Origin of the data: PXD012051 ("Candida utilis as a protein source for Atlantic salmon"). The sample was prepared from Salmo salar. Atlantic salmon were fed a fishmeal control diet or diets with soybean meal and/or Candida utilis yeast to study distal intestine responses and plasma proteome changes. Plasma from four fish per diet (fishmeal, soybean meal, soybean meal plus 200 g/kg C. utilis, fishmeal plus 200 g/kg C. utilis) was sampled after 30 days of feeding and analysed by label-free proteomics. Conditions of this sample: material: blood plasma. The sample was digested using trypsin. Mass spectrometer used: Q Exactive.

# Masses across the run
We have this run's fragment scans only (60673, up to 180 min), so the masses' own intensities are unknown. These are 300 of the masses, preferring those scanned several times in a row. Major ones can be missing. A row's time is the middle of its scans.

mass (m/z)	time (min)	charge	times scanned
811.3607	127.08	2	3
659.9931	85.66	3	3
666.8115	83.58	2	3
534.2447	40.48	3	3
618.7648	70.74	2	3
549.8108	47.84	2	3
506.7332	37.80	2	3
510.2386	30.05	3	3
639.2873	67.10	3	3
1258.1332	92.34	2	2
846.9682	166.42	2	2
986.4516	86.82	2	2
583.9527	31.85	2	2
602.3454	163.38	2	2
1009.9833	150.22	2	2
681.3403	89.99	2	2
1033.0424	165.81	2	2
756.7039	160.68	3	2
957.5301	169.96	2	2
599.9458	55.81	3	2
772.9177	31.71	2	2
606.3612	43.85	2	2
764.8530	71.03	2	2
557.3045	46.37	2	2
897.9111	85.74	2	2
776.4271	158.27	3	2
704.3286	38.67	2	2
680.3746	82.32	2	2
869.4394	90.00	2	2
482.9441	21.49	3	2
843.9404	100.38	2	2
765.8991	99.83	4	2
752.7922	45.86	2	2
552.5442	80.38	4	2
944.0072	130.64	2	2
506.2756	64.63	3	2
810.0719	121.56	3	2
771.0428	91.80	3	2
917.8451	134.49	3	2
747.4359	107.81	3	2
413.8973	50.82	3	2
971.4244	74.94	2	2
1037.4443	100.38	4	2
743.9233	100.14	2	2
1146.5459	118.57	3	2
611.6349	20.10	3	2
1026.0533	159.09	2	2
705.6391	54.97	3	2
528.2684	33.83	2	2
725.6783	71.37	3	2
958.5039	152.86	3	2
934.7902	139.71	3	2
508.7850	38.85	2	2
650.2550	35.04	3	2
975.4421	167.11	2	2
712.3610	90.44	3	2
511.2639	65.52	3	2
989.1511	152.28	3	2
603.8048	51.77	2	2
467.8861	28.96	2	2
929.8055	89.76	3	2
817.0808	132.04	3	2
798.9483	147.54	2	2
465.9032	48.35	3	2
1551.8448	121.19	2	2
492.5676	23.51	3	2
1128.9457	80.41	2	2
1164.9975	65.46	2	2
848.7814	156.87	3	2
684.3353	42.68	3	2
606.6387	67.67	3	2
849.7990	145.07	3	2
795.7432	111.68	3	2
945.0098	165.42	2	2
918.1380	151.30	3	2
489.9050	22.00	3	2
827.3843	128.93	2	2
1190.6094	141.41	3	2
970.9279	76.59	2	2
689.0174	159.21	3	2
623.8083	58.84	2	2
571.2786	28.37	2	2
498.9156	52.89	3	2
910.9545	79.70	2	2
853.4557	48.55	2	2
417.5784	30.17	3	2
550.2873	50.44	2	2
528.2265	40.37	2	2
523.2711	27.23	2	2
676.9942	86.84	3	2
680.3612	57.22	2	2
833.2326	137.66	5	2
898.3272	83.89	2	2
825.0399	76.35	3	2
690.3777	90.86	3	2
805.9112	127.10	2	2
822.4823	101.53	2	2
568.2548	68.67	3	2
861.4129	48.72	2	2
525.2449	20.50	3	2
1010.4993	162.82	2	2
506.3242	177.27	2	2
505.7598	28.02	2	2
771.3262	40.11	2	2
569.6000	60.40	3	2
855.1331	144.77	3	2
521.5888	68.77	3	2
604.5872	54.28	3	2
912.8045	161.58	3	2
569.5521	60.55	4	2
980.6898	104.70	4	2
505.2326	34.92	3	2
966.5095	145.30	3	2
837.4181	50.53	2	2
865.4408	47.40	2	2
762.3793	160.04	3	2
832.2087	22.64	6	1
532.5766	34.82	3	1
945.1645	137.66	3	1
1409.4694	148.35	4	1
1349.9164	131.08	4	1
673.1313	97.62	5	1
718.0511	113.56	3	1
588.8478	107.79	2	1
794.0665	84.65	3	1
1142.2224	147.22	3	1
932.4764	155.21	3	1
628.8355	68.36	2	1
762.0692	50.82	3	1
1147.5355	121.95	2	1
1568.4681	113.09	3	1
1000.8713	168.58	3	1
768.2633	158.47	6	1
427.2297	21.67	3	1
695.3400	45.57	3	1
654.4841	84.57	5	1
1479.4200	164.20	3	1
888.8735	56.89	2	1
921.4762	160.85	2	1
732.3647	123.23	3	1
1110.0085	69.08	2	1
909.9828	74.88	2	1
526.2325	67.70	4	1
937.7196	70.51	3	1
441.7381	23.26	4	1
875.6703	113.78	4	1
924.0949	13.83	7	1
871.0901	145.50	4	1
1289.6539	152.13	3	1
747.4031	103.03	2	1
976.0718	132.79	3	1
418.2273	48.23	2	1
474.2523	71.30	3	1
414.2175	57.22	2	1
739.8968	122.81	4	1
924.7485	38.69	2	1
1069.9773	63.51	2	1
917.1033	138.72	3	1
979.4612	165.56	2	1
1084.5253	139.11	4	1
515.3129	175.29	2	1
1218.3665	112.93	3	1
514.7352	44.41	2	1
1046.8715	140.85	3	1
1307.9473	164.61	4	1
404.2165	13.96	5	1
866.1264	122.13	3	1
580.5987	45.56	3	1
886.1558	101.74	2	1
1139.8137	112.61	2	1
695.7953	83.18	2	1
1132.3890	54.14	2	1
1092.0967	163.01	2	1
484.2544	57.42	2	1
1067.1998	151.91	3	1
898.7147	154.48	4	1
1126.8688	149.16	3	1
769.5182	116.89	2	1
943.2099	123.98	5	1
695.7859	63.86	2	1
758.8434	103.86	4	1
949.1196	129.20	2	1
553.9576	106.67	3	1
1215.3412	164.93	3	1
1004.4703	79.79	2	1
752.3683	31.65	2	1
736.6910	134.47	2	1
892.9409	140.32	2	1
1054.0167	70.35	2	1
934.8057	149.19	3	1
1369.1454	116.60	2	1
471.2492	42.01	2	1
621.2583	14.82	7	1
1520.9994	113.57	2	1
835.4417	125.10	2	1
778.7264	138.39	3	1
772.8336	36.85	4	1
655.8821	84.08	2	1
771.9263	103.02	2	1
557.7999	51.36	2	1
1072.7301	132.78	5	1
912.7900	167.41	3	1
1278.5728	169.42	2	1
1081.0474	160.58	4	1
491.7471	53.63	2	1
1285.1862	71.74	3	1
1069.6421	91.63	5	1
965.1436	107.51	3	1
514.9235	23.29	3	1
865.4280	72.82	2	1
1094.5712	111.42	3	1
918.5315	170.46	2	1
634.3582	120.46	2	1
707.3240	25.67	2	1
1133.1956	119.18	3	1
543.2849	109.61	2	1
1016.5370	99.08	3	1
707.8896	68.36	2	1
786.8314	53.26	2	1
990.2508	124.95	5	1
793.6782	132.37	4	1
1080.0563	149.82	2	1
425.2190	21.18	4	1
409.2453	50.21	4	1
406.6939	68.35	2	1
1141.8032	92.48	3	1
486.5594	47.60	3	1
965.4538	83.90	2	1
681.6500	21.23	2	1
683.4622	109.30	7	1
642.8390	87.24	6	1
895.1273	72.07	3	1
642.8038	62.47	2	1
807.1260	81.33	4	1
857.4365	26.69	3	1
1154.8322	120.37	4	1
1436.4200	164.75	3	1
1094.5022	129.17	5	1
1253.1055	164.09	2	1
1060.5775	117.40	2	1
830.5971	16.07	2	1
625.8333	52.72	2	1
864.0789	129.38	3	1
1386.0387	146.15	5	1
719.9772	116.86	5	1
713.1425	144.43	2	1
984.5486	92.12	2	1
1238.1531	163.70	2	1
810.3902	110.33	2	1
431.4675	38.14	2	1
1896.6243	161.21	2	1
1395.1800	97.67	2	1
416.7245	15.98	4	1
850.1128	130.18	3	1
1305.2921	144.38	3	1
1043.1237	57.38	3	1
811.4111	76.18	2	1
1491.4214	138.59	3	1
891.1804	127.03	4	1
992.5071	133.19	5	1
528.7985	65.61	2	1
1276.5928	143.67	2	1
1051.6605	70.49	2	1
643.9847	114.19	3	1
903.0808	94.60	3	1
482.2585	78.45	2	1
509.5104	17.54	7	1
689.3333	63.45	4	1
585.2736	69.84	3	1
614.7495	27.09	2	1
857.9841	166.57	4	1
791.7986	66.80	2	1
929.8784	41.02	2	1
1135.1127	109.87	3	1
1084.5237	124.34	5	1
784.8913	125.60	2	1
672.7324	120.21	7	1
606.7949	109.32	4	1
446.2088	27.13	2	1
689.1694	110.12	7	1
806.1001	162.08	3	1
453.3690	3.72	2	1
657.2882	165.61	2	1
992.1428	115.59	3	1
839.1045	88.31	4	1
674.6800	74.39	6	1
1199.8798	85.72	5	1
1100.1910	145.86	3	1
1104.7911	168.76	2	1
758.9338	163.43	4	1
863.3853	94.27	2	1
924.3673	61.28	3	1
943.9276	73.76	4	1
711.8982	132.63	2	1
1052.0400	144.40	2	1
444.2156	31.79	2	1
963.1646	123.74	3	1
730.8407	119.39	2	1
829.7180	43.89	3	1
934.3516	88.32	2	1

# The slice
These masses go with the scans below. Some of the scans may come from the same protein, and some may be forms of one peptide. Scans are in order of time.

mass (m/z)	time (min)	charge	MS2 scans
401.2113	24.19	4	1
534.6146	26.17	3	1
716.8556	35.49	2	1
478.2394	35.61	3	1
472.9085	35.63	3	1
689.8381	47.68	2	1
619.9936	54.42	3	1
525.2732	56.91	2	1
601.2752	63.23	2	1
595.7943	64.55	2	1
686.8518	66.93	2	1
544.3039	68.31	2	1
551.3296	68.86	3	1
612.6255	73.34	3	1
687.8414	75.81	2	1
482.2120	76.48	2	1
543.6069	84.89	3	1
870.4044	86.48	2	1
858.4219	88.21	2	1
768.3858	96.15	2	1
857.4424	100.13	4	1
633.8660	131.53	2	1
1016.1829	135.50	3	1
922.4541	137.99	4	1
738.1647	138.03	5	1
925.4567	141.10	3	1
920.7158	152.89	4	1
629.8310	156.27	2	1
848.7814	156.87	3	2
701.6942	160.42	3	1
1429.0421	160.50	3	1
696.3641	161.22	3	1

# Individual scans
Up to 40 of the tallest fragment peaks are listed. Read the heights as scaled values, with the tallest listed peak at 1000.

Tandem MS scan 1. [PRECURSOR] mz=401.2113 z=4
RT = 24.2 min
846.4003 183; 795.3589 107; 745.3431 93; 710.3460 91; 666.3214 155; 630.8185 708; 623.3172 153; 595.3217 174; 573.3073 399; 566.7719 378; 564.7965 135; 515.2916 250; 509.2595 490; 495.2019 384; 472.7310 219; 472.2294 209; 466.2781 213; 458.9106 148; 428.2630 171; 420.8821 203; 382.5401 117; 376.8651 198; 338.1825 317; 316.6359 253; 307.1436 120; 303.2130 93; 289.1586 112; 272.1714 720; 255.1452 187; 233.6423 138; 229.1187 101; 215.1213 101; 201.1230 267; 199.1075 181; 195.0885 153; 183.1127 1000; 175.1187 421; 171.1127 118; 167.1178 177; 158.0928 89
Assignment: EVLDKH(cam)IDEYRK [likely]; or EVLDK(cam)HIDEYRK [long shot]
Too few site-determining ions to place the modification firmly.
Fragment annotation, assuming the first: a(2)+ 201.12 | b(2)+ 229.12 | y(3)++ 233.64 | y(4)-H2O++ 289.16 | y(2)+ 303.21 | y(8)+++ 382.54 | y(9)+++ 420.88 | y(3)+ 466.28 | y(7)++ 509.26 | y(8)-NH3++ 564.80 | y(8)++ 573.31 | y(4)+ 595.32 | y(9)++ 630.82 | y(5)+ 710.35

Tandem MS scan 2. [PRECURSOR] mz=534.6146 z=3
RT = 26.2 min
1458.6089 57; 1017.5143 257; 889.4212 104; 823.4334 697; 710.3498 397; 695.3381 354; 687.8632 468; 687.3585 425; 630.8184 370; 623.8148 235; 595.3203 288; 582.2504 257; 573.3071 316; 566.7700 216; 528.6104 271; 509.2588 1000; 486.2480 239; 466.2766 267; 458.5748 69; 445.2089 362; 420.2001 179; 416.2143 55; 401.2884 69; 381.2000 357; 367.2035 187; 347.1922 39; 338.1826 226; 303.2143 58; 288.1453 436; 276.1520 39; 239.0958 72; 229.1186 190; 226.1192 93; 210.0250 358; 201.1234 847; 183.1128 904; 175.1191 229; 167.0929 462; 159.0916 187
Assignment: EVLDKH(cam)IDEYRK [very likely]
Fragment annotation: a(2)+ 201.12 | b(2)+ 229.12 | y(2)+ 303.21 | b(6)-H2O++ 381.20 | y(10)+++ 458.57 | y(3)+ 466.28 | y(7)++ 509.26 | prec-H2O+++ 528.61 | y(8)++ 573.31 | y(4)+ 595.32 | y(9)++ 630.82 | y(10)++ 687.36 | y(10)++ isotope 687.86 | y(5)+ 710.35 | y(6)+ 823.43 | y(7)+ 1017.51

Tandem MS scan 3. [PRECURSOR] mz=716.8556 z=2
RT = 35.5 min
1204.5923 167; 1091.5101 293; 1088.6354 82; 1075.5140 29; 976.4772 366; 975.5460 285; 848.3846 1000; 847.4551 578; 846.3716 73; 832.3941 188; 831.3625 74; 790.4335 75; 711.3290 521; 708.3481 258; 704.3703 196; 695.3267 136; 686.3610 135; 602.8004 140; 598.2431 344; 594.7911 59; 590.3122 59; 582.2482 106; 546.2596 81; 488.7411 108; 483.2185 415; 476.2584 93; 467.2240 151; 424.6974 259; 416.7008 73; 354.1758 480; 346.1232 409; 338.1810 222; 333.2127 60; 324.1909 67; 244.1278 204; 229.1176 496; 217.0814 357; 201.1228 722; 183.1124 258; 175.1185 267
Assignment: no confident match

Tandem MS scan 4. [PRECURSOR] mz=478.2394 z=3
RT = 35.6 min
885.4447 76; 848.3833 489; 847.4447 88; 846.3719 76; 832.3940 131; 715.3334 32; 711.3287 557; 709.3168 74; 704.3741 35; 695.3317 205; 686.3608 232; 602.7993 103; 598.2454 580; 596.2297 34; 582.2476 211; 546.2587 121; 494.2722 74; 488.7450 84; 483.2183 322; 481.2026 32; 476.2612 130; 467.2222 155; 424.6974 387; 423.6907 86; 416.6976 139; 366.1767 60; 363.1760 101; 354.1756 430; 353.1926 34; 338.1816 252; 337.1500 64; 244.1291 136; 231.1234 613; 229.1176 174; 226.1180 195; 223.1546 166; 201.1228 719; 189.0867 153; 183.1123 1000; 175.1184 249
Assignment: unassigned

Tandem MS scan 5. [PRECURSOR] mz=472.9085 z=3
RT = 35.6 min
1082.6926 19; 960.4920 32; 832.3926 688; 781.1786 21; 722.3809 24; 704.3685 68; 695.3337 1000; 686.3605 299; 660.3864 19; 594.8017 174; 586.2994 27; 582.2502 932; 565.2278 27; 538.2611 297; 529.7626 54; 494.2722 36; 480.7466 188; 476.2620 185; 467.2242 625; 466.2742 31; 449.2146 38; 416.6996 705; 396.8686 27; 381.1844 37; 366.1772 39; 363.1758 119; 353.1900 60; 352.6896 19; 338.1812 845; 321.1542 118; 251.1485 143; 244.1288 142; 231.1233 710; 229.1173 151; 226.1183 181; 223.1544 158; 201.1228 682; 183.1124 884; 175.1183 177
Against scan 2, the neutral mass is about 185.12 Da lighter. Recurring here: scan 2's b(2)+. Shifted by that mass, divided by the ion's charge: that scan's y(7)+ to 832.39 (y(6)+ here), y(7)++ to 416.70 (y(6)++ here), y(8)++ to 480.75 (y(7)++ here), y(9)++ to 538.26 (y(8)++ here), y(10)++ to 594.80 (y(9)++ here).
Assignment: EVLDKHIDEYR [near certain]
Fragment annotation: y(1)+ 175.12 | a(2)+ 201.12 | int HI-CO 223.15 | b(2)+ 229.12 | int DK 244.13 | int HI 251.15 | y(2)-NH3+ 321.15 | y(2)+ 338.18 | b(6)-H2O++ 352.69 | int HID 366.18 | int DKH 381.18 | y(9)+++ 396.87 | y(6)++ 416.70 | y(3)-H2O+ 449.21 | y(3)+ 467.22 | y(7)++ 480.75 | int LDKH 494.27 | y(8)++ 538.26 | y(4)-NH3+ 565.23 | y(4)+ 582.25 | y(9)++ 594.80 | y(5)+ 695.33 | b(6)-H2O+ 704.37 | b(6)+ 722.38 | y(6)+ 832.39 | y(7)+ 960.49

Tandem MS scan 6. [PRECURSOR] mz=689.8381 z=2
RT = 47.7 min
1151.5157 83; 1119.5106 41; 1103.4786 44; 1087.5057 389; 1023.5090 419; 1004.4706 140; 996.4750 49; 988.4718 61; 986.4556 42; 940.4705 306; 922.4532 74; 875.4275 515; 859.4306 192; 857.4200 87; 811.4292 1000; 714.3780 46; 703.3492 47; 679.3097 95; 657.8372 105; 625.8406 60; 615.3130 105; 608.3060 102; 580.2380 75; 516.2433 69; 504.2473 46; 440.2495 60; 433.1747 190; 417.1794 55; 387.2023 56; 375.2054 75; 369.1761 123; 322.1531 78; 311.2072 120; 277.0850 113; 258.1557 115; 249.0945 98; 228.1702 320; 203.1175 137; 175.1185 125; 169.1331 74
Assignment: VKM(ox)EPVVEEM(ox)R [near certain]
Fragment annotation: y(1)+ 175.12 | b(2)+ 228.17 | y(2)-CH4SO+ 258.16 | b(3)-CH4SO+ 311.21 | y(2)+ 322.15 | b(3)+ 375.21 | b(4)-CH4SO+ 440.25 | b(4)+ 504.25 | y(4)-CH4SO+ 516.24 | y(4)+ 580.24 | y(5)-CH4SO+ 615.31 | prec-CH4SO++ 657.84 | y(5)+ 679.31 | y(6)-CH4SO+ 714.38 | y(7)-CH4SO+ 811.43 | y(7)-H2O+ 857.42 | y(7)+ 875.43 | y(8)-CH4SO+ 940.47 | y(8)-H2O+ 986.46 | y(8)+ 1004.47 | y(9)-CH4SO+ 1087.51

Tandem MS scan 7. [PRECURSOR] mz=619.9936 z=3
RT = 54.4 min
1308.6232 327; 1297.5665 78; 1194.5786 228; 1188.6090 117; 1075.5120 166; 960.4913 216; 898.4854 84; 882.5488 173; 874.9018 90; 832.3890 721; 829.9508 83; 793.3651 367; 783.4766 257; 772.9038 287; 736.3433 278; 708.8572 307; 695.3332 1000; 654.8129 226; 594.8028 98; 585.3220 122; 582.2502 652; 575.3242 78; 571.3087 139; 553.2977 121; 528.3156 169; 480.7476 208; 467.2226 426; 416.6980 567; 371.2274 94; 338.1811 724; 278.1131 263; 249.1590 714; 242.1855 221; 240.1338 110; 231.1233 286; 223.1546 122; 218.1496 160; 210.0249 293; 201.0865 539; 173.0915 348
Relative to scan 5, the neutral mass is about 441.26 Da heavier. Recurring here: scan 5's y(3)+, y(4)+, y(5)+, y(6)+, y(6)++, y(7)+, y(7)++ and y(9)++.
Assignment: AELKEVLDKHIDEYR [near certain]
Fragment annotation: a(2)+ 173.09 | b(2)+ 201.09 | int LK 242.19 | y(2)+ 338.18 | int ELK 371.23 | y(6)++ 416.70 | y(3)+ 467.22 | y(7)++ 480.75 | b(5)-H2O+ 553.30 | b(5)+ 571.31 | y(4)+ 582.25 | y(9)++ 594.80 | y(5)+ 695.33 | y(11)++ 708.86 | y(12)++ 772.90 | y(6)+ 832.39 | b(8)+ 898.49 | y(7)+ 960.49 | y(8)+ 1075.51

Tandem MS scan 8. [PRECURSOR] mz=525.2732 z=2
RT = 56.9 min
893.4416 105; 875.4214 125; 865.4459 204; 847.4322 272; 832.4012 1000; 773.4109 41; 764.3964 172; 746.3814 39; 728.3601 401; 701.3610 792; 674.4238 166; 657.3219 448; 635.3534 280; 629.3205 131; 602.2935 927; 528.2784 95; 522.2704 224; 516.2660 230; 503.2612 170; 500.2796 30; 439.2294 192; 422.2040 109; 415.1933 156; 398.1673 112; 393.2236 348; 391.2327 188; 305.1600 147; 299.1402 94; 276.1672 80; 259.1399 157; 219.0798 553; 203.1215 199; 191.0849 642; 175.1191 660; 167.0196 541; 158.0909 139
Assignment: (fo)-RTELEAFR [very likely]
Fragment annotation: y(1)-NH3+ 158.09 | y(1)+ 175.12 | y(2)-NH3+ 305.16 | y(3)+ 393.22 | b(3)-NH3+ 398.17 | b(3)+ 415.19 | prec-H2O++ 516.27 | y(4)+ 522.27 | b(4)+ 528.28 | y(5)+ 635.35 | b(5)+ 657.32 | b(6)+ 728.36 | y(6)-H2O+ 746.38 | y(6)+ 764.40 | y(7)-H2O+ 847.43 | y(7)+ 865.45 | b(7)+ 875.42

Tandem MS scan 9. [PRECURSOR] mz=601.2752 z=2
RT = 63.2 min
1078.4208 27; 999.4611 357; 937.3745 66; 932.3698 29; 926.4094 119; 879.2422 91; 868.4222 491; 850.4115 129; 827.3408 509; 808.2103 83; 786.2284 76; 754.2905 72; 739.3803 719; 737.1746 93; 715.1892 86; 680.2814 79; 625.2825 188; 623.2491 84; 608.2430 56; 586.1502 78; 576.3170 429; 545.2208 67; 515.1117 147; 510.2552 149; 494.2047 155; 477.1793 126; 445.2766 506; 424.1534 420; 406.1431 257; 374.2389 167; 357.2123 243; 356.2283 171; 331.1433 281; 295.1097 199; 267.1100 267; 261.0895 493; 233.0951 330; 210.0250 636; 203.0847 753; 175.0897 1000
Assignment: AMMEYMAQVK [near certain]
Fragment annotation: a(2)+ 175.09 | b(2)+ 203.08 | int ME-CO 233.10 | int ME 261.09 | int YM 295.11 | int MAQ 331.14 | y(3)-H2O+ 356.23 | y(3)-NH3+ 357.21 | y(3)+ 374.24 | int MEY-H2O 406.14 | int MEY 424.15 | y(4)+ 445.28 | int YMAQ 494.20 | y(5)+ 576.32 | y(6)+ 739.38 | y(7)-H2O+ 850.41 | y(7)+ 868.42 | y(8)+ 999.46

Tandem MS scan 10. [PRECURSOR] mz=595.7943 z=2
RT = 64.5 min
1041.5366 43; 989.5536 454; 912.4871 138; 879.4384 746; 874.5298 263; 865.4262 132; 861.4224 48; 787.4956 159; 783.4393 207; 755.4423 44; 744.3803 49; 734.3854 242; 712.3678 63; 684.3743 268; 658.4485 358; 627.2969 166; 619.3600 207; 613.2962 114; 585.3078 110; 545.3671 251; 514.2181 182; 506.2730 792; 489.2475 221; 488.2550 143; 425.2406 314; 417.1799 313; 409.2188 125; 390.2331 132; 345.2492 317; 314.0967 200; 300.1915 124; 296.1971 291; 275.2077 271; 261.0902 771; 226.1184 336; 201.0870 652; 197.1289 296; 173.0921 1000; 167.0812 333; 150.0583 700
Assignment: VKMEPVVEEM [near certain]
Fragment annotation: y(1)+ 150.06 | y(2)-H2O+ 261.09 | int PVV 296.20 | int EPVV 425.24 | b(4)+ 488.26 | b(5)+ 585.31 | b(6)+ 684.37 | b(7)+ 783.44 | b(8)+ 912.49 | b(9)+ 1041.54

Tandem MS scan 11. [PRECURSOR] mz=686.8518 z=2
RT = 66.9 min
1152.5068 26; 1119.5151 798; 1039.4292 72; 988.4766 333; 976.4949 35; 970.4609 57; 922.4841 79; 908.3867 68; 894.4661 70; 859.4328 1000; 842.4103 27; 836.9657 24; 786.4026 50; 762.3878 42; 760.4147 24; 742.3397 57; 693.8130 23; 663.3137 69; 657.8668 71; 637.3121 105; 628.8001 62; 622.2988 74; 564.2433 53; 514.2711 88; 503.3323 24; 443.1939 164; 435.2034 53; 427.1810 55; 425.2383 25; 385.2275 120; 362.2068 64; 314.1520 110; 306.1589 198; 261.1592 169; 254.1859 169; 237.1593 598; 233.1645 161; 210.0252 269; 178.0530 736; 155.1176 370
Assignment: (+26)-VKMEPVVEEMR [toss-up]
Fragment annotation: b(2)-NH3+ 237.16 | b(2)+ 254.19 | y(2)+ 306.16 | b(3)+ 385.23 | int EPVV 425.24 | y(3)+ 435.20 | b(4)+ 514.27 | y(4)+ 564.24 | y(5)+ 663.31 | y(6)+ 762.39 | y(7)-NH3+ 842.41 | y(7)+ 859.43 | y(8)-H2O+ 970.46 | y(8)+ 988.48 | y(9)+ 1119.52

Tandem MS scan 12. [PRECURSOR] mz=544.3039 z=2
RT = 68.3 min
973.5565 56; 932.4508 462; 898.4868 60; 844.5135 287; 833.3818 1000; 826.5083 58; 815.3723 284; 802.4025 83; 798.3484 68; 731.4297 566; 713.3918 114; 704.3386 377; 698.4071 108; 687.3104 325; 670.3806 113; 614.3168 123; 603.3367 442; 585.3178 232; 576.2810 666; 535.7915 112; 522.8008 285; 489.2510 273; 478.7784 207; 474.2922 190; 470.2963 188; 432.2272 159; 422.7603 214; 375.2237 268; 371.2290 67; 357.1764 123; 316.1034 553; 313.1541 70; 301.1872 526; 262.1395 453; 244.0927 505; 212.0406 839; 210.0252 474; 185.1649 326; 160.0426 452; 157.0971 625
Assignment: (carb)-AELKEVLDK [very likely]
Fragment annotation: b(2)+ 244.09 | y(2)+ 262.14 | b(3)+ 357.18 | int ELK 371.23 | y(3)+ 375.22 | y(7)++ 422.76 | int LKEV 470.30 | y(4)+ 474.29 | prec-NH3++ 535.79 | y(5)+ 603.34 | b(5)+ 614.32 | y(6)+ 731.43 | y(7)-H2O+ 826.51 | y(7)+ 844.51 | y(8)+ 973.56

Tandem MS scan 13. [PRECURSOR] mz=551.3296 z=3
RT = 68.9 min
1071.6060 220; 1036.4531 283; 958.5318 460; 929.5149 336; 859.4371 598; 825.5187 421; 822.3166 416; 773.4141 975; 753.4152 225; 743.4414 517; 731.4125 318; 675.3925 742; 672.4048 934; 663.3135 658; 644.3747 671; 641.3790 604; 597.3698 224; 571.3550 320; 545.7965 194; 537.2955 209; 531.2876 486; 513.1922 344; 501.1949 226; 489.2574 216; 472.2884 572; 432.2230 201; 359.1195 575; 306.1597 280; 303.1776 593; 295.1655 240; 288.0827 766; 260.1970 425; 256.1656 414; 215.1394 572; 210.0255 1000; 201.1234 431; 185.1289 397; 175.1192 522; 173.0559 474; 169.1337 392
Assignment: KLEPLIK(cam)EIVEQR [very likely]
Fragment annotation: y(1)+ 175.12 | y(2)+ 303.18 | y(3)+ 432.22 | y(4)+ 531.29 | y(10)++ 641.38 | y(5)+ 644.37 | y(6)+ 773.41 | y(7)+ 958.53 | y(8)+ 1071.61

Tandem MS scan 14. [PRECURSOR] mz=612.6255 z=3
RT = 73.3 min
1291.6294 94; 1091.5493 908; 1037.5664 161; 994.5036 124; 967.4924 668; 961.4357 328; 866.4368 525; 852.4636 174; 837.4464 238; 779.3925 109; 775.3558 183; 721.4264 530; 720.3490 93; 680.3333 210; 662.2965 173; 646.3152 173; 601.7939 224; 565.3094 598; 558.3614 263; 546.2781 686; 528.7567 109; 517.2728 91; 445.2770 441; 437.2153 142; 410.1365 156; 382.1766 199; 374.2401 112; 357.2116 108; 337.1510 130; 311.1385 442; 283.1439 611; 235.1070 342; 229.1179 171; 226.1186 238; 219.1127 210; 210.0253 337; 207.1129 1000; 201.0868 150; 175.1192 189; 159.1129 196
Assignment: AYYFAEPQSVDFRDK [near certain]
Fragment annotation: int AE 201.09 | a(2)+ 207.11 | int FA 219.11 | int PQ 226.12 | b(2)+ 235.11 | int YF-CO 283.14 | int YF 311.14 | int YFA 382.18 | y(9)++ 546.28 | y(4)+ 565.31 | y(10)-H2O++ 601.79 | y(11)++ 646.32 | y(5)+ 680.33 | y(7)+ 866.44 | y(8)+ 994.50 | y(9)+ 1091.55 | y(11)+ 1291.63
Probably co-isolated: AALNMYIAQVK/2 at m/z 611.34, with y(3)+ 374.24 | y(4)+ 445.28 | y(5)+ 558.36 | y(6)+ 721.43 | y(7)+ 852.46

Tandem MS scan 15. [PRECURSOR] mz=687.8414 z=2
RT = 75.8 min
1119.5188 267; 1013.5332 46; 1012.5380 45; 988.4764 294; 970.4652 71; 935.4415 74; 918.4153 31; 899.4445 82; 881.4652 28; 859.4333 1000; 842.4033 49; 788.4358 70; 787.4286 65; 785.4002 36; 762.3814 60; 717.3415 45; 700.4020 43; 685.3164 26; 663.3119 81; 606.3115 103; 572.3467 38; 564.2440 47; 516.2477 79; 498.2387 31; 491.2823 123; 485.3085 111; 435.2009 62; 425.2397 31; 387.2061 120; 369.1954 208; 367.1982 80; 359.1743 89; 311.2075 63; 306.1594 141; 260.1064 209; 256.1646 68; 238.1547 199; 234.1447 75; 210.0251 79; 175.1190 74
Assignment: (fo)-VKMEPVVEEMR [very likely]
Fragment annotation: y(1)+ 175.12 | b(2)-H2O+ 238.15 | b(2)+ 256.16 | y(2)+ 306.16 | b(3)-H2O+ 369.20 | b(3)+ 387.21 | int EPVV 425.24 | y(3)+ 435.20 | b(4)-H2O+ 498.24 | b(4)+ 516.25 | y(4)+ 564.24 | y(5)+ 663.31 | y(6)+ 762.38 | y(7)-NH3+ 842.40 | y(7)+ 859.43 | y(8)-H2O+ 970.47 | y(8)+ 988.48 | y(9)+ 1119.52

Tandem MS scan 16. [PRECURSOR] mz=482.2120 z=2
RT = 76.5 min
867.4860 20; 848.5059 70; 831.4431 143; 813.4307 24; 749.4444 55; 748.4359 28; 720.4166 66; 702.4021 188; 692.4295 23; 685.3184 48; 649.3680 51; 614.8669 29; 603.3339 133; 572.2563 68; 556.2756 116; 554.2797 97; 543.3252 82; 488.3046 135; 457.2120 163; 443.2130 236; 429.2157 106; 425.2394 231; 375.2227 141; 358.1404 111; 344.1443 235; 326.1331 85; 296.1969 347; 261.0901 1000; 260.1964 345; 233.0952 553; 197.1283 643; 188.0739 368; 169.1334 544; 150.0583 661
Compared with scan 10, this peptide measures about 227.16 Da lighter. Recurring here: that scan's y(1)+. Moved by the same mass: that scan's b(4)+ to 261.09 (b(2)+ here), b(5)+ to 358.14 (b(3)+ here), b(6)+ to 457.21 (b(4)+ here), b(7)+ to 556.28 (b(5)+ here), b(8)+ to 685.32 (b(6)+ here).
Assignment: MEPVVEEM [near certain]
Fragment annotation: y(1)+ 150.06 | a(2)+ 233.10 | b(2)+ 261.09 | int PVV 296.20 | b(3)+ 358.14 | int EPVV 425.24 | a(4)+ 429.22 | b(4)+ 457.21 | int PVVEE 554.28 | b(5)+ 556.28 | b(6)+ 685.32

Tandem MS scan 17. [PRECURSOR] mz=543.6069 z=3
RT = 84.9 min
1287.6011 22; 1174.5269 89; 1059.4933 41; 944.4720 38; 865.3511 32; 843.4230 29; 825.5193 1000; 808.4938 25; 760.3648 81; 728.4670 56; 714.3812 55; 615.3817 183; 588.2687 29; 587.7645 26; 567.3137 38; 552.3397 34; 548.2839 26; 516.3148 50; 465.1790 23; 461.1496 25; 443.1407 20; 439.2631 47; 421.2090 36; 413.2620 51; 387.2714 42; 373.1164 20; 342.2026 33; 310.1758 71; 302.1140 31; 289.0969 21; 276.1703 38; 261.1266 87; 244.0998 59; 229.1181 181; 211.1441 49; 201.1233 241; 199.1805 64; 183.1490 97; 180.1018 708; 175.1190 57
Assignment: IDLLDDTEFKEYK [near certain]
Fragment annotation: a(2)+ 201.12 | b(2)+ 229.12 | y(2)+ 310.18 | b(3)+ 342.20 | y(3)-H2O+ 421.21 | int DDTE 461.15 | y(4)+ 567.31 | y(9)++ 587.76 | y(9)++ isotope 588.27 | y(5)+ 714.38 | y(6)+ 843.42 | y(7)+ 944.47 | y(8)+ 1059.49 | y(9)+ 1174.53 | y(10)+ 1287.60

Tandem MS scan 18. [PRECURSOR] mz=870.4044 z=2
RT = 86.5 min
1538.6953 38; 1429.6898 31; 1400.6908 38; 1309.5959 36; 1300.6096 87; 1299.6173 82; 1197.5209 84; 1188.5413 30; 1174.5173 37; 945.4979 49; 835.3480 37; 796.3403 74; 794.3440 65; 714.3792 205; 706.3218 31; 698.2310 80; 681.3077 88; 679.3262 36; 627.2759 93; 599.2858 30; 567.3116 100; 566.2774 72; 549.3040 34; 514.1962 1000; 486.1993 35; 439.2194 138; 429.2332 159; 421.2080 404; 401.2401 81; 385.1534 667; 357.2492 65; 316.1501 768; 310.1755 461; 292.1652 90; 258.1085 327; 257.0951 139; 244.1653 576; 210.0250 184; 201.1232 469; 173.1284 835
Against scan 17, this peptide measures about 111.00 Da heavier. Shared peaks include that scan's y(2)+, y(4)+, y(5)+ and y(9)+.
Assignment: SIDLLDDTEFKEYK plus an aluminium ion in place of three protons (+23.958 Da), site not determined [very likely]
Fragment annotation: a(2)+ 173.13 | b(2)+ 201.12 | y(2)-H2O+ 292.17 | y(2)+ 310.18 | y(3)-H2O+ 421.21 | y(3)+ 439.22 | y(4)-H2O+ 549.30 | b(5)+ 566.28 | y(4)+ 567.31 | b(6)+ 681.31 | y(5)+ 714.38 | b(7)+ 796.34 | y(9)+ 1174.52 | y(11)+ 1400.69

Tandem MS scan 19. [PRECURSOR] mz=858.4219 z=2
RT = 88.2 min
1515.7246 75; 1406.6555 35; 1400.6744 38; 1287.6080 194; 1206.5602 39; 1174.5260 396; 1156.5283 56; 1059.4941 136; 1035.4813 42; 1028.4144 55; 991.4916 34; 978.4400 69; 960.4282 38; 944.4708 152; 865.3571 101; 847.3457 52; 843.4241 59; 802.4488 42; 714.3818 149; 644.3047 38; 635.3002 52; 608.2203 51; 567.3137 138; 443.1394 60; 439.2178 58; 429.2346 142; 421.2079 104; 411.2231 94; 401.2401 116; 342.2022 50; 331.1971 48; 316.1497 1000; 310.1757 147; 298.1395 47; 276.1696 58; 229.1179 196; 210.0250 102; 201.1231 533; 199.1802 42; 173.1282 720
Compared with scan 18, this peptide measures about 23.96 Da lighter. Shared peaks include that scan's b(2)+, y(2)+, y(3)+, y(4)+, y(5)+ and y(9)+.
Assignment: SIDLLDDTEFKEYK [near certain]
Fragment annotation: a(2)+ 173.13 | b(2)+ 201.12 | int ID 229.12 | int FK 276.17 | b(3)-H2O+ 298.14 | y(2)+ 310.18 | b(3)+ 316.15 | int IDL 342.20 | a(4)+ 401.24 | b(4)-H2O+ 411.22 | y(3)-H2O+ 421.21 | b(4)+ 429.23 | y(3)+ 439.22 | y(4)+ 567.31 | y(10)-H2O++ 635.30 | y(10)++ 644.30 | y(5)+ 714.38 | y(6)+ 843.42 | y(7)+ 944.47 | y(8)+ 1059.49 | y(9)+ 1174.53 | y(10)+ 1287.61 | b(12)+ 1406.66 | y(12)+ 1515.72

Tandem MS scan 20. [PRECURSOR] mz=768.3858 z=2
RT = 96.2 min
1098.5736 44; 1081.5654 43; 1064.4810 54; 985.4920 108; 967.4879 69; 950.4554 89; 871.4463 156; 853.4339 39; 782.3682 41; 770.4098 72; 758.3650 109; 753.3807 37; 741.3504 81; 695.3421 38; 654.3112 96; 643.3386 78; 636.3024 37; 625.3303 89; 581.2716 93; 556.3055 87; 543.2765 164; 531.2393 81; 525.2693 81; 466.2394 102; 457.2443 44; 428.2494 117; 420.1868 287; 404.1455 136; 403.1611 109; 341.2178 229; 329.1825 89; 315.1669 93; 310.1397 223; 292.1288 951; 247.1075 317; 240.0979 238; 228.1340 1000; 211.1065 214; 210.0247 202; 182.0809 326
Assignment: VQLSQSLDNLQQY [near certain]
Fragment annotation: y(1)+ 182.08 | b(2)-NH3+ 211.11 | b(2)+ 228.13 | y(2)-H2O+ 292.13 | y(2)+ 310.14 | int QLS 329.18 | b(3)+ 341.22 | y(3)-H2O+ 420.19 | b(4)+ 428.25 | b(5)+ 556.31 | b(6)-H2O+ 625.33 | b(6)+ 643.34 | b(8)-H2O+ 853.43 | b(8)+ 871.45 | b(9)-H2O+ 967.49 | b(9)+ 985.49 | b(10)+ 1098.57

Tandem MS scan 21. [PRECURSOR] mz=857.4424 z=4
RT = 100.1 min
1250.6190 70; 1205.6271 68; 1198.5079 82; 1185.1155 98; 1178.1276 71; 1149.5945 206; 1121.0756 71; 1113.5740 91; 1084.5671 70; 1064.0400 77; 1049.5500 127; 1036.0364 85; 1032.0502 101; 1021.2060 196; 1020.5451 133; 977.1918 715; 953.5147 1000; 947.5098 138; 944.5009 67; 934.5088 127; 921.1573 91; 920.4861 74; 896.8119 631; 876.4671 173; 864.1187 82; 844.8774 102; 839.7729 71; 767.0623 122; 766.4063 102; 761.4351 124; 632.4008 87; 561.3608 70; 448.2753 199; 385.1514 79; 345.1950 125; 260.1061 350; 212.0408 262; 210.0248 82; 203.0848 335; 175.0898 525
Assignment: no reliable match

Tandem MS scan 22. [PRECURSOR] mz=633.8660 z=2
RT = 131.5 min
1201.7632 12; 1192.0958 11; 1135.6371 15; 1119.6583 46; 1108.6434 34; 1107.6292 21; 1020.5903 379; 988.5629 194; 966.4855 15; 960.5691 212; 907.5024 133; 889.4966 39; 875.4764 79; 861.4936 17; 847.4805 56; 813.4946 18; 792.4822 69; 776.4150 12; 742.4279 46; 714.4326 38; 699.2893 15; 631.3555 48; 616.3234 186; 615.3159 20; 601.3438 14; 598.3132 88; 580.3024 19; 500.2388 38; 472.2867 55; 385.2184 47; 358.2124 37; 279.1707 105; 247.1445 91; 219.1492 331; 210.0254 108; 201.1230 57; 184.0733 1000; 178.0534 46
Assignment: FVIDRPFLFL [near certain]
Fragment annotation: a(2)+ 219.15 | b(2)+ 247.14 | y(2)+ 279.17 | int PFL 358.21 | int IDR 385.22 | b(5)+ 631.36 | y(6)+ 792.48 | a(7)+ 847.48 | b(7)+ 875.48 | y(7)-H2O+ 889.50 | y(7)+ 907.50 | a(8)+ 960.57 | b(8)+ 988.56 | y(8)+ 1020.59 | a(9)+ 1107.63 | y(9)+ 1119.66 | b(9)+ 1135.64

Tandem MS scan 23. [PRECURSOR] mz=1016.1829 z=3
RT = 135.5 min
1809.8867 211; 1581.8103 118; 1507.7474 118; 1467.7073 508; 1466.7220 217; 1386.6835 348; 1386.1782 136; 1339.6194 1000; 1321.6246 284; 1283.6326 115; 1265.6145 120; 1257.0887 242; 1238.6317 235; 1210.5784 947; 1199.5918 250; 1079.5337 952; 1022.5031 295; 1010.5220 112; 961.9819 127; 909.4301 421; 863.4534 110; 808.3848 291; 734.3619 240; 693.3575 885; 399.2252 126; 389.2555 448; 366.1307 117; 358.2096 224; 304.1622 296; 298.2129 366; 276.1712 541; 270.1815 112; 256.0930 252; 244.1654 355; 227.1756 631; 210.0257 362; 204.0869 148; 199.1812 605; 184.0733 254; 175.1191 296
Assignment: FKLEQSYDLIDNLKEMGLTDLFEER [very likely]
Fragment annotation: y(1)+ 175.12 | int LI-CO 199.18 | int LI 227.18 | b(2)+ 276.17 | y(2)+ 304.16 | int SYD 366.13 | b(3)+ 389.26 | y(5)+ 693.36 | y(12)++ 734.36 | y(6)+ 808.38 | y(7)+ 909.43 | y(16)++ 961.98 | y(9)+ 1079.53 | y(10)+ 1210.58 | y(11)+ 1339.62 | y(23)++ 1386.18 | y(23)++ isotope 1386.68 | b(12)+ 1466.72 | y(12)+ 1467.71 | y(15)+ 1809.89

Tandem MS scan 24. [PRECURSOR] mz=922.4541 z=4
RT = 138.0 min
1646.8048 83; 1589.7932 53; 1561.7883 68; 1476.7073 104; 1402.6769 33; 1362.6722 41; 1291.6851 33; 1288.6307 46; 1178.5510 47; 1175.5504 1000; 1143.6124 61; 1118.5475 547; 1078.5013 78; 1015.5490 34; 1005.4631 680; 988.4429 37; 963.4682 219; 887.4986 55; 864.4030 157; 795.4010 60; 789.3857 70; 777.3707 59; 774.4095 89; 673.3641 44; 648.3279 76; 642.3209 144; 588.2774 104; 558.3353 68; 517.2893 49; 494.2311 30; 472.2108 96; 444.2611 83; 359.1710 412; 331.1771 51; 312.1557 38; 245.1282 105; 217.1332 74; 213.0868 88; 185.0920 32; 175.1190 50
Assignment: SLDNLQQYAQTTSQSLAPYSEAFGAQLTDAAAAVR [toss-up]
Fragment annotation: y(1)+ 175.12 | y(6)+ 558.34 | y(7)+ 673.36 | y(8)+ 774.41 | y(9)+ 887.50 | y(10)+ 1015.55 | y(12)+ 1143.61

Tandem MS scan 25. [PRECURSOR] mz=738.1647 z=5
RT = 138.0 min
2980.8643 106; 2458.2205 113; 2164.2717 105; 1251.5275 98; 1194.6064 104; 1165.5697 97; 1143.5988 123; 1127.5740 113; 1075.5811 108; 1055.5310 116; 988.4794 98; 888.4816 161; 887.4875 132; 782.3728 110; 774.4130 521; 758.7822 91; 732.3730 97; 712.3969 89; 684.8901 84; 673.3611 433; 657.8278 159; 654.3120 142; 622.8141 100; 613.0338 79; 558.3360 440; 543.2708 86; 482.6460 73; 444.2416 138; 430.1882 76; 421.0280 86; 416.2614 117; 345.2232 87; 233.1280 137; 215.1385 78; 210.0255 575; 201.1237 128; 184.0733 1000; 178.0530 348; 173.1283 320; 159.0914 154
Assignment: SLDNLQQYAQTTSQSLAPYSEAFGAQLTDAAAAVR [very likely]
Fragment annotation: a(2)+ 173.13 | b(2)+ 201.12 | y(3)+ 345.22 | y(4)+ 416.26 | b(4)+ 430.19 | b(5)+ 543.27 | y(6)+ 558.34 | b(6)-NH3+ 654.31 | y(7)+ 673.36 | y(8)+ 774.41 | b(7)-NH3+ 782.37 | y(9)+ 887.49 | y(12)+ 1143.60

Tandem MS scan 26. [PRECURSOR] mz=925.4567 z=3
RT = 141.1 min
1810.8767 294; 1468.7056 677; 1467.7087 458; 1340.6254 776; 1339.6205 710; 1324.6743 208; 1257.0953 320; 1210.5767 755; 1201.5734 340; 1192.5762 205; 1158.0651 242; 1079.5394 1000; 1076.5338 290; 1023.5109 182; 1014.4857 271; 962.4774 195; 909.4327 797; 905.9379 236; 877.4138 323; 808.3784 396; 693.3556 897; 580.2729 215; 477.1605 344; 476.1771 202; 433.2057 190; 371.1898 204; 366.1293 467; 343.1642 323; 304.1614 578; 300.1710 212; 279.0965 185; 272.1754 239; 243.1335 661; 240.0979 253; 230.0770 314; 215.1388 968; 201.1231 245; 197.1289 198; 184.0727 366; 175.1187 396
Assignment: LEQSYDLIDN(deam)LKEMGLTDLFEER picked at isotope +2 [very likely]
Fragment annotation: y(1)+ 175.12 | a(2)+ 215.14 | b(2)+ 243.13 | int YD 279.10 | y(2)+ 304.16 | int SYD 366.13 | b(3)+ 371.19 | y(3)+ 433.21 | y(4)+ 580.27 | y(5)+ 693.36 | y(6)+ 808.38 | y(15)++ 905.94 | y(7)+ 909.43 | b(8)+ 962.48 | y(18)++ 1076.53 | y(9)+ 1079.54 | y(19)++ 1158.07 | y(10)-H2O+ 1192.58 | y(20)++ 1201.57 | y(10)+ 1210.58 | y(21)-NH3++ 1257.10 | y(11)+ 1339.62 | y(11)+ isotope 1340.63 | y(12)+ 1467.71 | y(12)+ isotope 1468.71 | y(15)+ 1810.88

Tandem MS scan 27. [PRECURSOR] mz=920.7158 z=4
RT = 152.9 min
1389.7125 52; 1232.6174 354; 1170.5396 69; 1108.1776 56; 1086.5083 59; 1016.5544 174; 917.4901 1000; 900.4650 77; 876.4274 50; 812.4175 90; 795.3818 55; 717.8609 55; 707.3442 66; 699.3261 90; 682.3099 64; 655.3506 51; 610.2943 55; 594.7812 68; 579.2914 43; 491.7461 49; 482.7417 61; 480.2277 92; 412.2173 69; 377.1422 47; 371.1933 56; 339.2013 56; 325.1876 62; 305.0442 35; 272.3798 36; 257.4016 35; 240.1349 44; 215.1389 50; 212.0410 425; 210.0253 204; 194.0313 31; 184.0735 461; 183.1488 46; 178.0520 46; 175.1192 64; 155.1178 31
Assignment: QELQEALTSMGLGSLFSSPNLSGVSEVPLQVSSMR picked at isotope +1 [very likely]
Fragment annotation: y(1)+ 175.12 | int LT 215.14 | int PNL 325.19 | int PLQ 339.20 | b(3)+ 371.19 | int SPNL 412.22 | y(4)+ 480.23 | y(5)+ 579.29 | b(5)-H2O+ 610.29 | b(6)-NH3+ 682.31 | b(6)+ 699.33 | y(6)+ 707.34 | b(7)-NH3+ 795.38 | b(7)+ 812.42 | y(17)++ 900.47 | y(8)+ 917.49 | y(9)+ 1016.55 | b(11)-H2O+ 1170.54 | y(11)+ 1232.62

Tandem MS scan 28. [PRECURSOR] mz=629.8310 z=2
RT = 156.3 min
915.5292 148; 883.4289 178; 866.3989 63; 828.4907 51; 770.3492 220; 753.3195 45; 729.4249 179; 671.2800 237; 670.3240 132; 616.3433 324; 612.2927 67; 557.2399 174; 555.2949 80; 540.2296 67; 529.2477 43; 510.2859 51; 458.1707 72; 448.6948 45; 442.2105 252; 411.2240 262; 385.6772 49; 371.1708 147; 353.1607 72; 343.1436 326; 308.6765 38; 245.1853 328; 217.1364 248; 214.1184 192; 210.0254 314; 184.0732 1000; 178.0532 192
Assignment: NVDPNMVLMLL [near certain]
Fragment annotation: b(2)+ 214.12 | y(2)+ 245.19 | int PNM 343.14 | int PNMV 442.21 | int DPNM 458.17 | int PNMVL 555.29 | b(6)+ 671.28 | b(7)-NH3+ 753.32 | b(7)+ 770.35 | b(8)-NH3+ 866.40 | b(8)+ 883.43

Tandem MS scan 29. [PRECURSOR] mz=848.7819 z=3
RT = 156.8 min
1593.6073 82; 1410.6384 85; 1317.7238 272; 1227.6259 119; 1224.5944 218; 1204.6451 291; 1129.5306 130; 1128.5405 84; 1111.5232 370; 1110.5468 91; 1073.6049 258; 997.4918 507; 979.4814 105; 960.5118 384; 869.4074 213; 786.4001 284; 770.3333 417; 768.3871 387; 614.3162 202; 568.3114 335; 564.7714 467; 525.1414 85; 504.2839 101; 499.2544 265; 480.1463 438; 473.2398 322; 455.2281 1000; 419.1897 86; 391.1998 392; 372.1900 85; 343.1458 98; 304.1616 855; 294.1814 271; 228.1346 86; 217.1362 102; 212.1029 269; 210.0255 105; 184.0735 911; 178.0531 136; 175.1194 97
Assignment: ESLKNVDPNMVLMLLNYLYFK [very likely]
Fragment annotation: y(2)+ 294.18 | int PNM 343.15 | int LNY 391.20 | b(9)++ 499.25 | int LLNY 504.28 | b(10)++ 564.77 | b(11)++ 614.32 | b(7)-H2O+ 768.39 | b(7)+ 786.40 | y(7)+ 960.51 | b(9)-H2O+ 979.48 | b(9)+ 997.49 | y(8)+ 1073.60 | b(10)-H2O+ 1110.55 | b(10)-NH3+ 1111.52 | b(10)+ 1128.54 | y(9)+ 1204.65 | b(11)+ 1227.63 | y(10)+ 1317.72

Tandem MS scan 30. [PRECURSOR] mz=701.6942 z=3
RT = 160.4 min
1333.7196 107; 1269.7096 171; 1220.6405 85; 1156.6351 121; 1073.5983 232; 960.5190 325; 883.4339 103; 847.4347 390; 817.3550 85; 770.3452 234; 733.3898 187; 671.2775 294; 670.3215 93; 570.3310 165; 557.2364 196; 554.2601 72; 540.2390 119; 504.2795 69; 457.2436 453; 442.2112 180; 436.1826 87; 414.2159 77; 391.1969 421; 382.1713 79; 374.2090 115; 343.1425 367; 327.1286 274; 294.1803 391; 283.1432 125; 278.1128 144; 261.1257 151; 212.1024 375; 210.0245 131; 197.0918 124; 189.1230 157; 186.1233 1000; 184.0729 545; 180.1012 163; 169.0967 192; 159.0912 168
Relative to scan 29, the neutral mass is about 441.26 Da lighter. Recurring here: that scan's y(2)+, y(7)+ and y(8)+.
Assignment: NVDPNMVLM(ox)LLNYLYFK [near certain]
Fragment annotation: a(2)+ 186.12 | b(2)-NH3+ 197.09 | int PN 212.10 | int LM(ox) 261.13 | int NY 278.11 | y(2)+ 294.18 | int DPN 327.13 | int PNM 343.14 | int LM(ox)L 374.21 | int LNY 391.20 | int PNMV 442.21 | y(3)+ 457.24 | int LLNY 504.28 | b(5)+ 540.24 | int NYLY 554.26 | y(4)+ 570.33 | b(6)+ 671.28 | y(5)+ 733.39 | b(7)+ 770.35 | y(6)+ 847.43 | b(8)+ 883.43 | y(7)+ 960.52 | y(8)+ 1073.60 | y(9)-CH4SO+ 1156.64 | y(9)+ 1220.64 | y(10)+ 1333.72

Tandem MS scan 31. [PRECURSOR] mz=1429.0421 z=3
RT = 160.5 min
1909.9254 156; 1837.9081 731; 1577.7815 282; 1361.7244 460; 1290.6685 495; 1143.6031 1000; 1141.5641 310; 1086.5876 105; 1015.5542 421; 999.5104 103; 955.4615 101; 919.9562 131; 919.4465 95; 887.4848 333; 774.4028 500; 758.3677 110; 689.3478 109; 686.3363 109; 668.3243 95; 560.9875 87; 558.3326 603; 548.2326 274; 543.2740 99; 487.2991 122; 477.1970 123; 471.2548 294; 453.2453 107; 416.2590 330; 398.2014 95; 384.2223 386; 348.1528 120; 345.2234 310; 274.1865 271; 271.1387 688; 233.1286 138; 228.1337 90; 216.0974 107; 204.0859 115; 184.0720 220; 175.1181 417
Compared with scan 25, the neutral mass is about 598.32 Da heavier. The peaks in common include scan 25's y(3)+, y(4)+, y(6)+, y(8)+, y(9)+ and y(12)+. Shifted by that mass: scan 25's b(5)+ to 1141.56 (b(10)+ here).
Assignment: (carb)-VQLSQSLDNLQQYAQTTSQSLAPYSEAFGAQLTDAAAAVR [very likely]
Fragment annotation: y(1)+ 175.12 | int SQ 216.10 | int NL 228.13 | b(2)+ 271.14 | y(2)+ 274.19 | y(3)+ 345.22 | int PYS 348.15 | b(3)+ 384.22 | y(4)+ 416.26 | b(4)-H2O+ 453.25 | b(4)+ 471.25 | int PYSE 477.20 | y(5)+ 487.30 | int PYSEA 548.23 | y(6)+ 558.33 | b(6)-H2O+ 668.32 | b(6)+ 686.34 | y(8)+ 774.40 | y(9)+ 887.48 | y(18)++ 919.45 | y(18)++ isotope 919.96 | y(10)+ 1015.55 | y(11)+ 1086.59 | b(10)+ 1141.56 | y(12)+ 1143.60 | y(13)+ 1290.67 | y(14)+ 1361.72 | y(16)+ 1577.78 | y(18)+ 1837.91

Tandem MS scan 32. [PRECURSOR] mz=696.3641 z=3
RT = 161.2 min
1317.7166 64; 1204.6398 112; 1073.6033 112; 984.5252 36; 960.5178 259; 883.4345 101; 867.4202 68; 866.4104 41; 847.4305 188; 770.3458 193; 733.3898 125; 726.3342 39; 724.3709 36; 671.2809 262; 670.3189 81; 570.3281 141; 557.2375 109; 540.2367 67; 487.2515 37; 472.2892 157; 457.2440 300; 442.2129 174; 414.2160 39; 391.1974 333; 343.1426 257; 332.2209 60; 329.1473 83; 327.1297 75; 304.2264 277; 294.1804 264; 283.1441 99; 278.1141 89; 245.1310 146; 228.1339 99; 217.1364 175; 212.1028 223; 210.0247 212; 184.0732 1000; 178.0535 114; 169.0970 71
Against scan 30, this peptide measures about 15.99 Da lighter. Recurring here: scan 30's b(8)+, y(2)+, y(3)+, y(4)+, y(5)+, y(6)+, y(7)+ and y(8)+. Shifted by that mass: that scan's y(9)+ to 1204.64, y(10)+ to 1317.72.
Assignment: NVDPNMVLMLLNYLYFK [near certain]
Fragment annotation: y(2)+ 294.18 | int DPN 327.13 | b(3)+ 329.15 | int PNM 343.14 | int LNY 391.20 | int PNMV 442.21 | y(3)+ 457.24 | b(5)+ 540.24 | y(4)+ 570.33 | b(6)+ 671.28 | y(5)+ 733.39 | b(7)+ 770.35 | y(6)+ 847.43 | b(8)-NH3+ 866.41 | b(8)+ 883.43 | y(7)+ 960.52 | y(8)+ 1073.60 | y(9)+ 1204.64 | y(10)+ 1317.72

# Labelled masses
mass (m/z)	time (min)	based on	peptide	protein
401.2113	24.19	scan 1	EVLDKH(cam)IDEYRK (uncertain)	APOA1, if the peptide is right
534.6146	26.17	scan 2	EVLDKH(cam)IDEYRK	APOA1
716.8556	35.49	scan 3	unknown	-
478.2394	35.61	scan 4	unknown	-
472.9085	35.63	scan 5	EVLDKHIDEYR	APOA1
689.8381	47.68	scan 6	VKM(ox)EPVVEEM(ox)R	APOA1
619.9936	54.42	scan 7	AELKEVLDKHIDEYR	APOA1
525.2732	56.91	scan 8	(fo)-RTELEAFR	APOA1
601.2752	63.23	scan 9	AMMEYMAQVK	APOA1
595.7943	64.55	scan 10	VKMEPVVEEM	APOA1
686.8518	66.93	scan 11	(+26)-VKMEPVVEEMR (uncertain)	APOA1, if the peptide is right
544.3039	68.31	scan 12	(carb)-AELKEVLDK	APOA1
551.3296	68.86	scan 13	KLEPLIK(cam)EIVEQR	APOA1
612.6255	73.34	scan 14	AYYFAEPQSVDFRDK	Heparin cofactor 2 (A0A1S3RLE8)
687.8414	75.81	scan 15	(fo)-VKMEPVVEEMR	APOA1
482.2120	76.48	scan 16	MEPVVEEM	APOA1
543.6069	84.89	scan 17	IDLLDDTEFKEYK	APOA1
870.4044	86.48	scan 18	SIDLLDDTEFKEYK, carrying an aluminium ion in place of three protons (+23.958 Da) at an undetermined site	APOA1
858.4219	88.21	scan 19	SIDLLDDTEFKEYK	APOA1
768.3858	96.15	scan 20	VQLSQSLDNLQQY	APOA1
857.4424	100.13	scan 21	unknown	-
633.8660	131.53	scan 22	FVIDRPFLFL	Heparin cofactor 2 (A0A1S3RLE8)
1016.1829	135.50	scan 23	FKLEQSYDLIDNLKEMGLTDLFEER	Heparin cofactor 2 (A0A1S3RLE8)
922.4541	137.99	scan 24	SLDNLQQYAQTTSQSLAPYSEAFGAQLTDAAAAVR (uncertain)	APOA1, if the peptide is right
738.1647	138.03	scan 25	SLDNLQQYAQTTSQSLAPYSEAFGAQLTDAAAAVR	APOA1
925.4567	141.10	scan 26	LEQSYDLIDN(deam)LKEMGLTDLFEER picked at isotope +2	Heparin cofactor 2 (A0A1S3RLE8)
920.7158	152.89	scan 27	QELQEALTSMGLGSLFSSPNLSGVSEVPLQVSSMR picked at isotope +1	Alpha-2-antiplasmin-like (A0A1S3RM62)
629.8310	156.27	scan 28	NVDPNMVLMLL	Heparin cofactor 2 (A0A1S3RLE8)
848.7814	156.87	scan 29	ESLKNVDPNMVLMLLNYLYFK	Heparin cofactor 2 (A0A1S3RLE8)
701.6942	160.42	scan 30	NVDPNMVLM(ox)LLNYLYFK	Heparin cofactor 2 (A0A1S3RLE8)
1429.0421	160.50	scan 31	(carb)-VQLSQSLDNLQQYAQTTSQSLAPYSEAFGAQLTDAAAAVR	APOA1
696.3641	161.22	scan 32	NVDPNMVLMLLNYLYFK	Heparin cofactor 2 (A0A1S3RLE8)

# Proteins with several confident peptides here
- Scans 2, 5, 6, 7, 8, 9, 10, 12, 13, 15, 16, 17, 18, 19, 20, 25 and 31: 15 peptides of Apolipoprotein A-I (APOA1, B5XBH3). These scans cover residues 35-44, 50-103 and 122-169 of its 262 residues. Scans 1, 11 and 24 may belong here too.
- Scans 14, 22, 23, 26, 28, 29, 30 and 32: 7 peptides of Heparin cofactor 2 (LOC106603687, A0A1S3RLE8). These scans cover residues 256-270, 290-310, 411-435 and 483-492 of its 513 residues.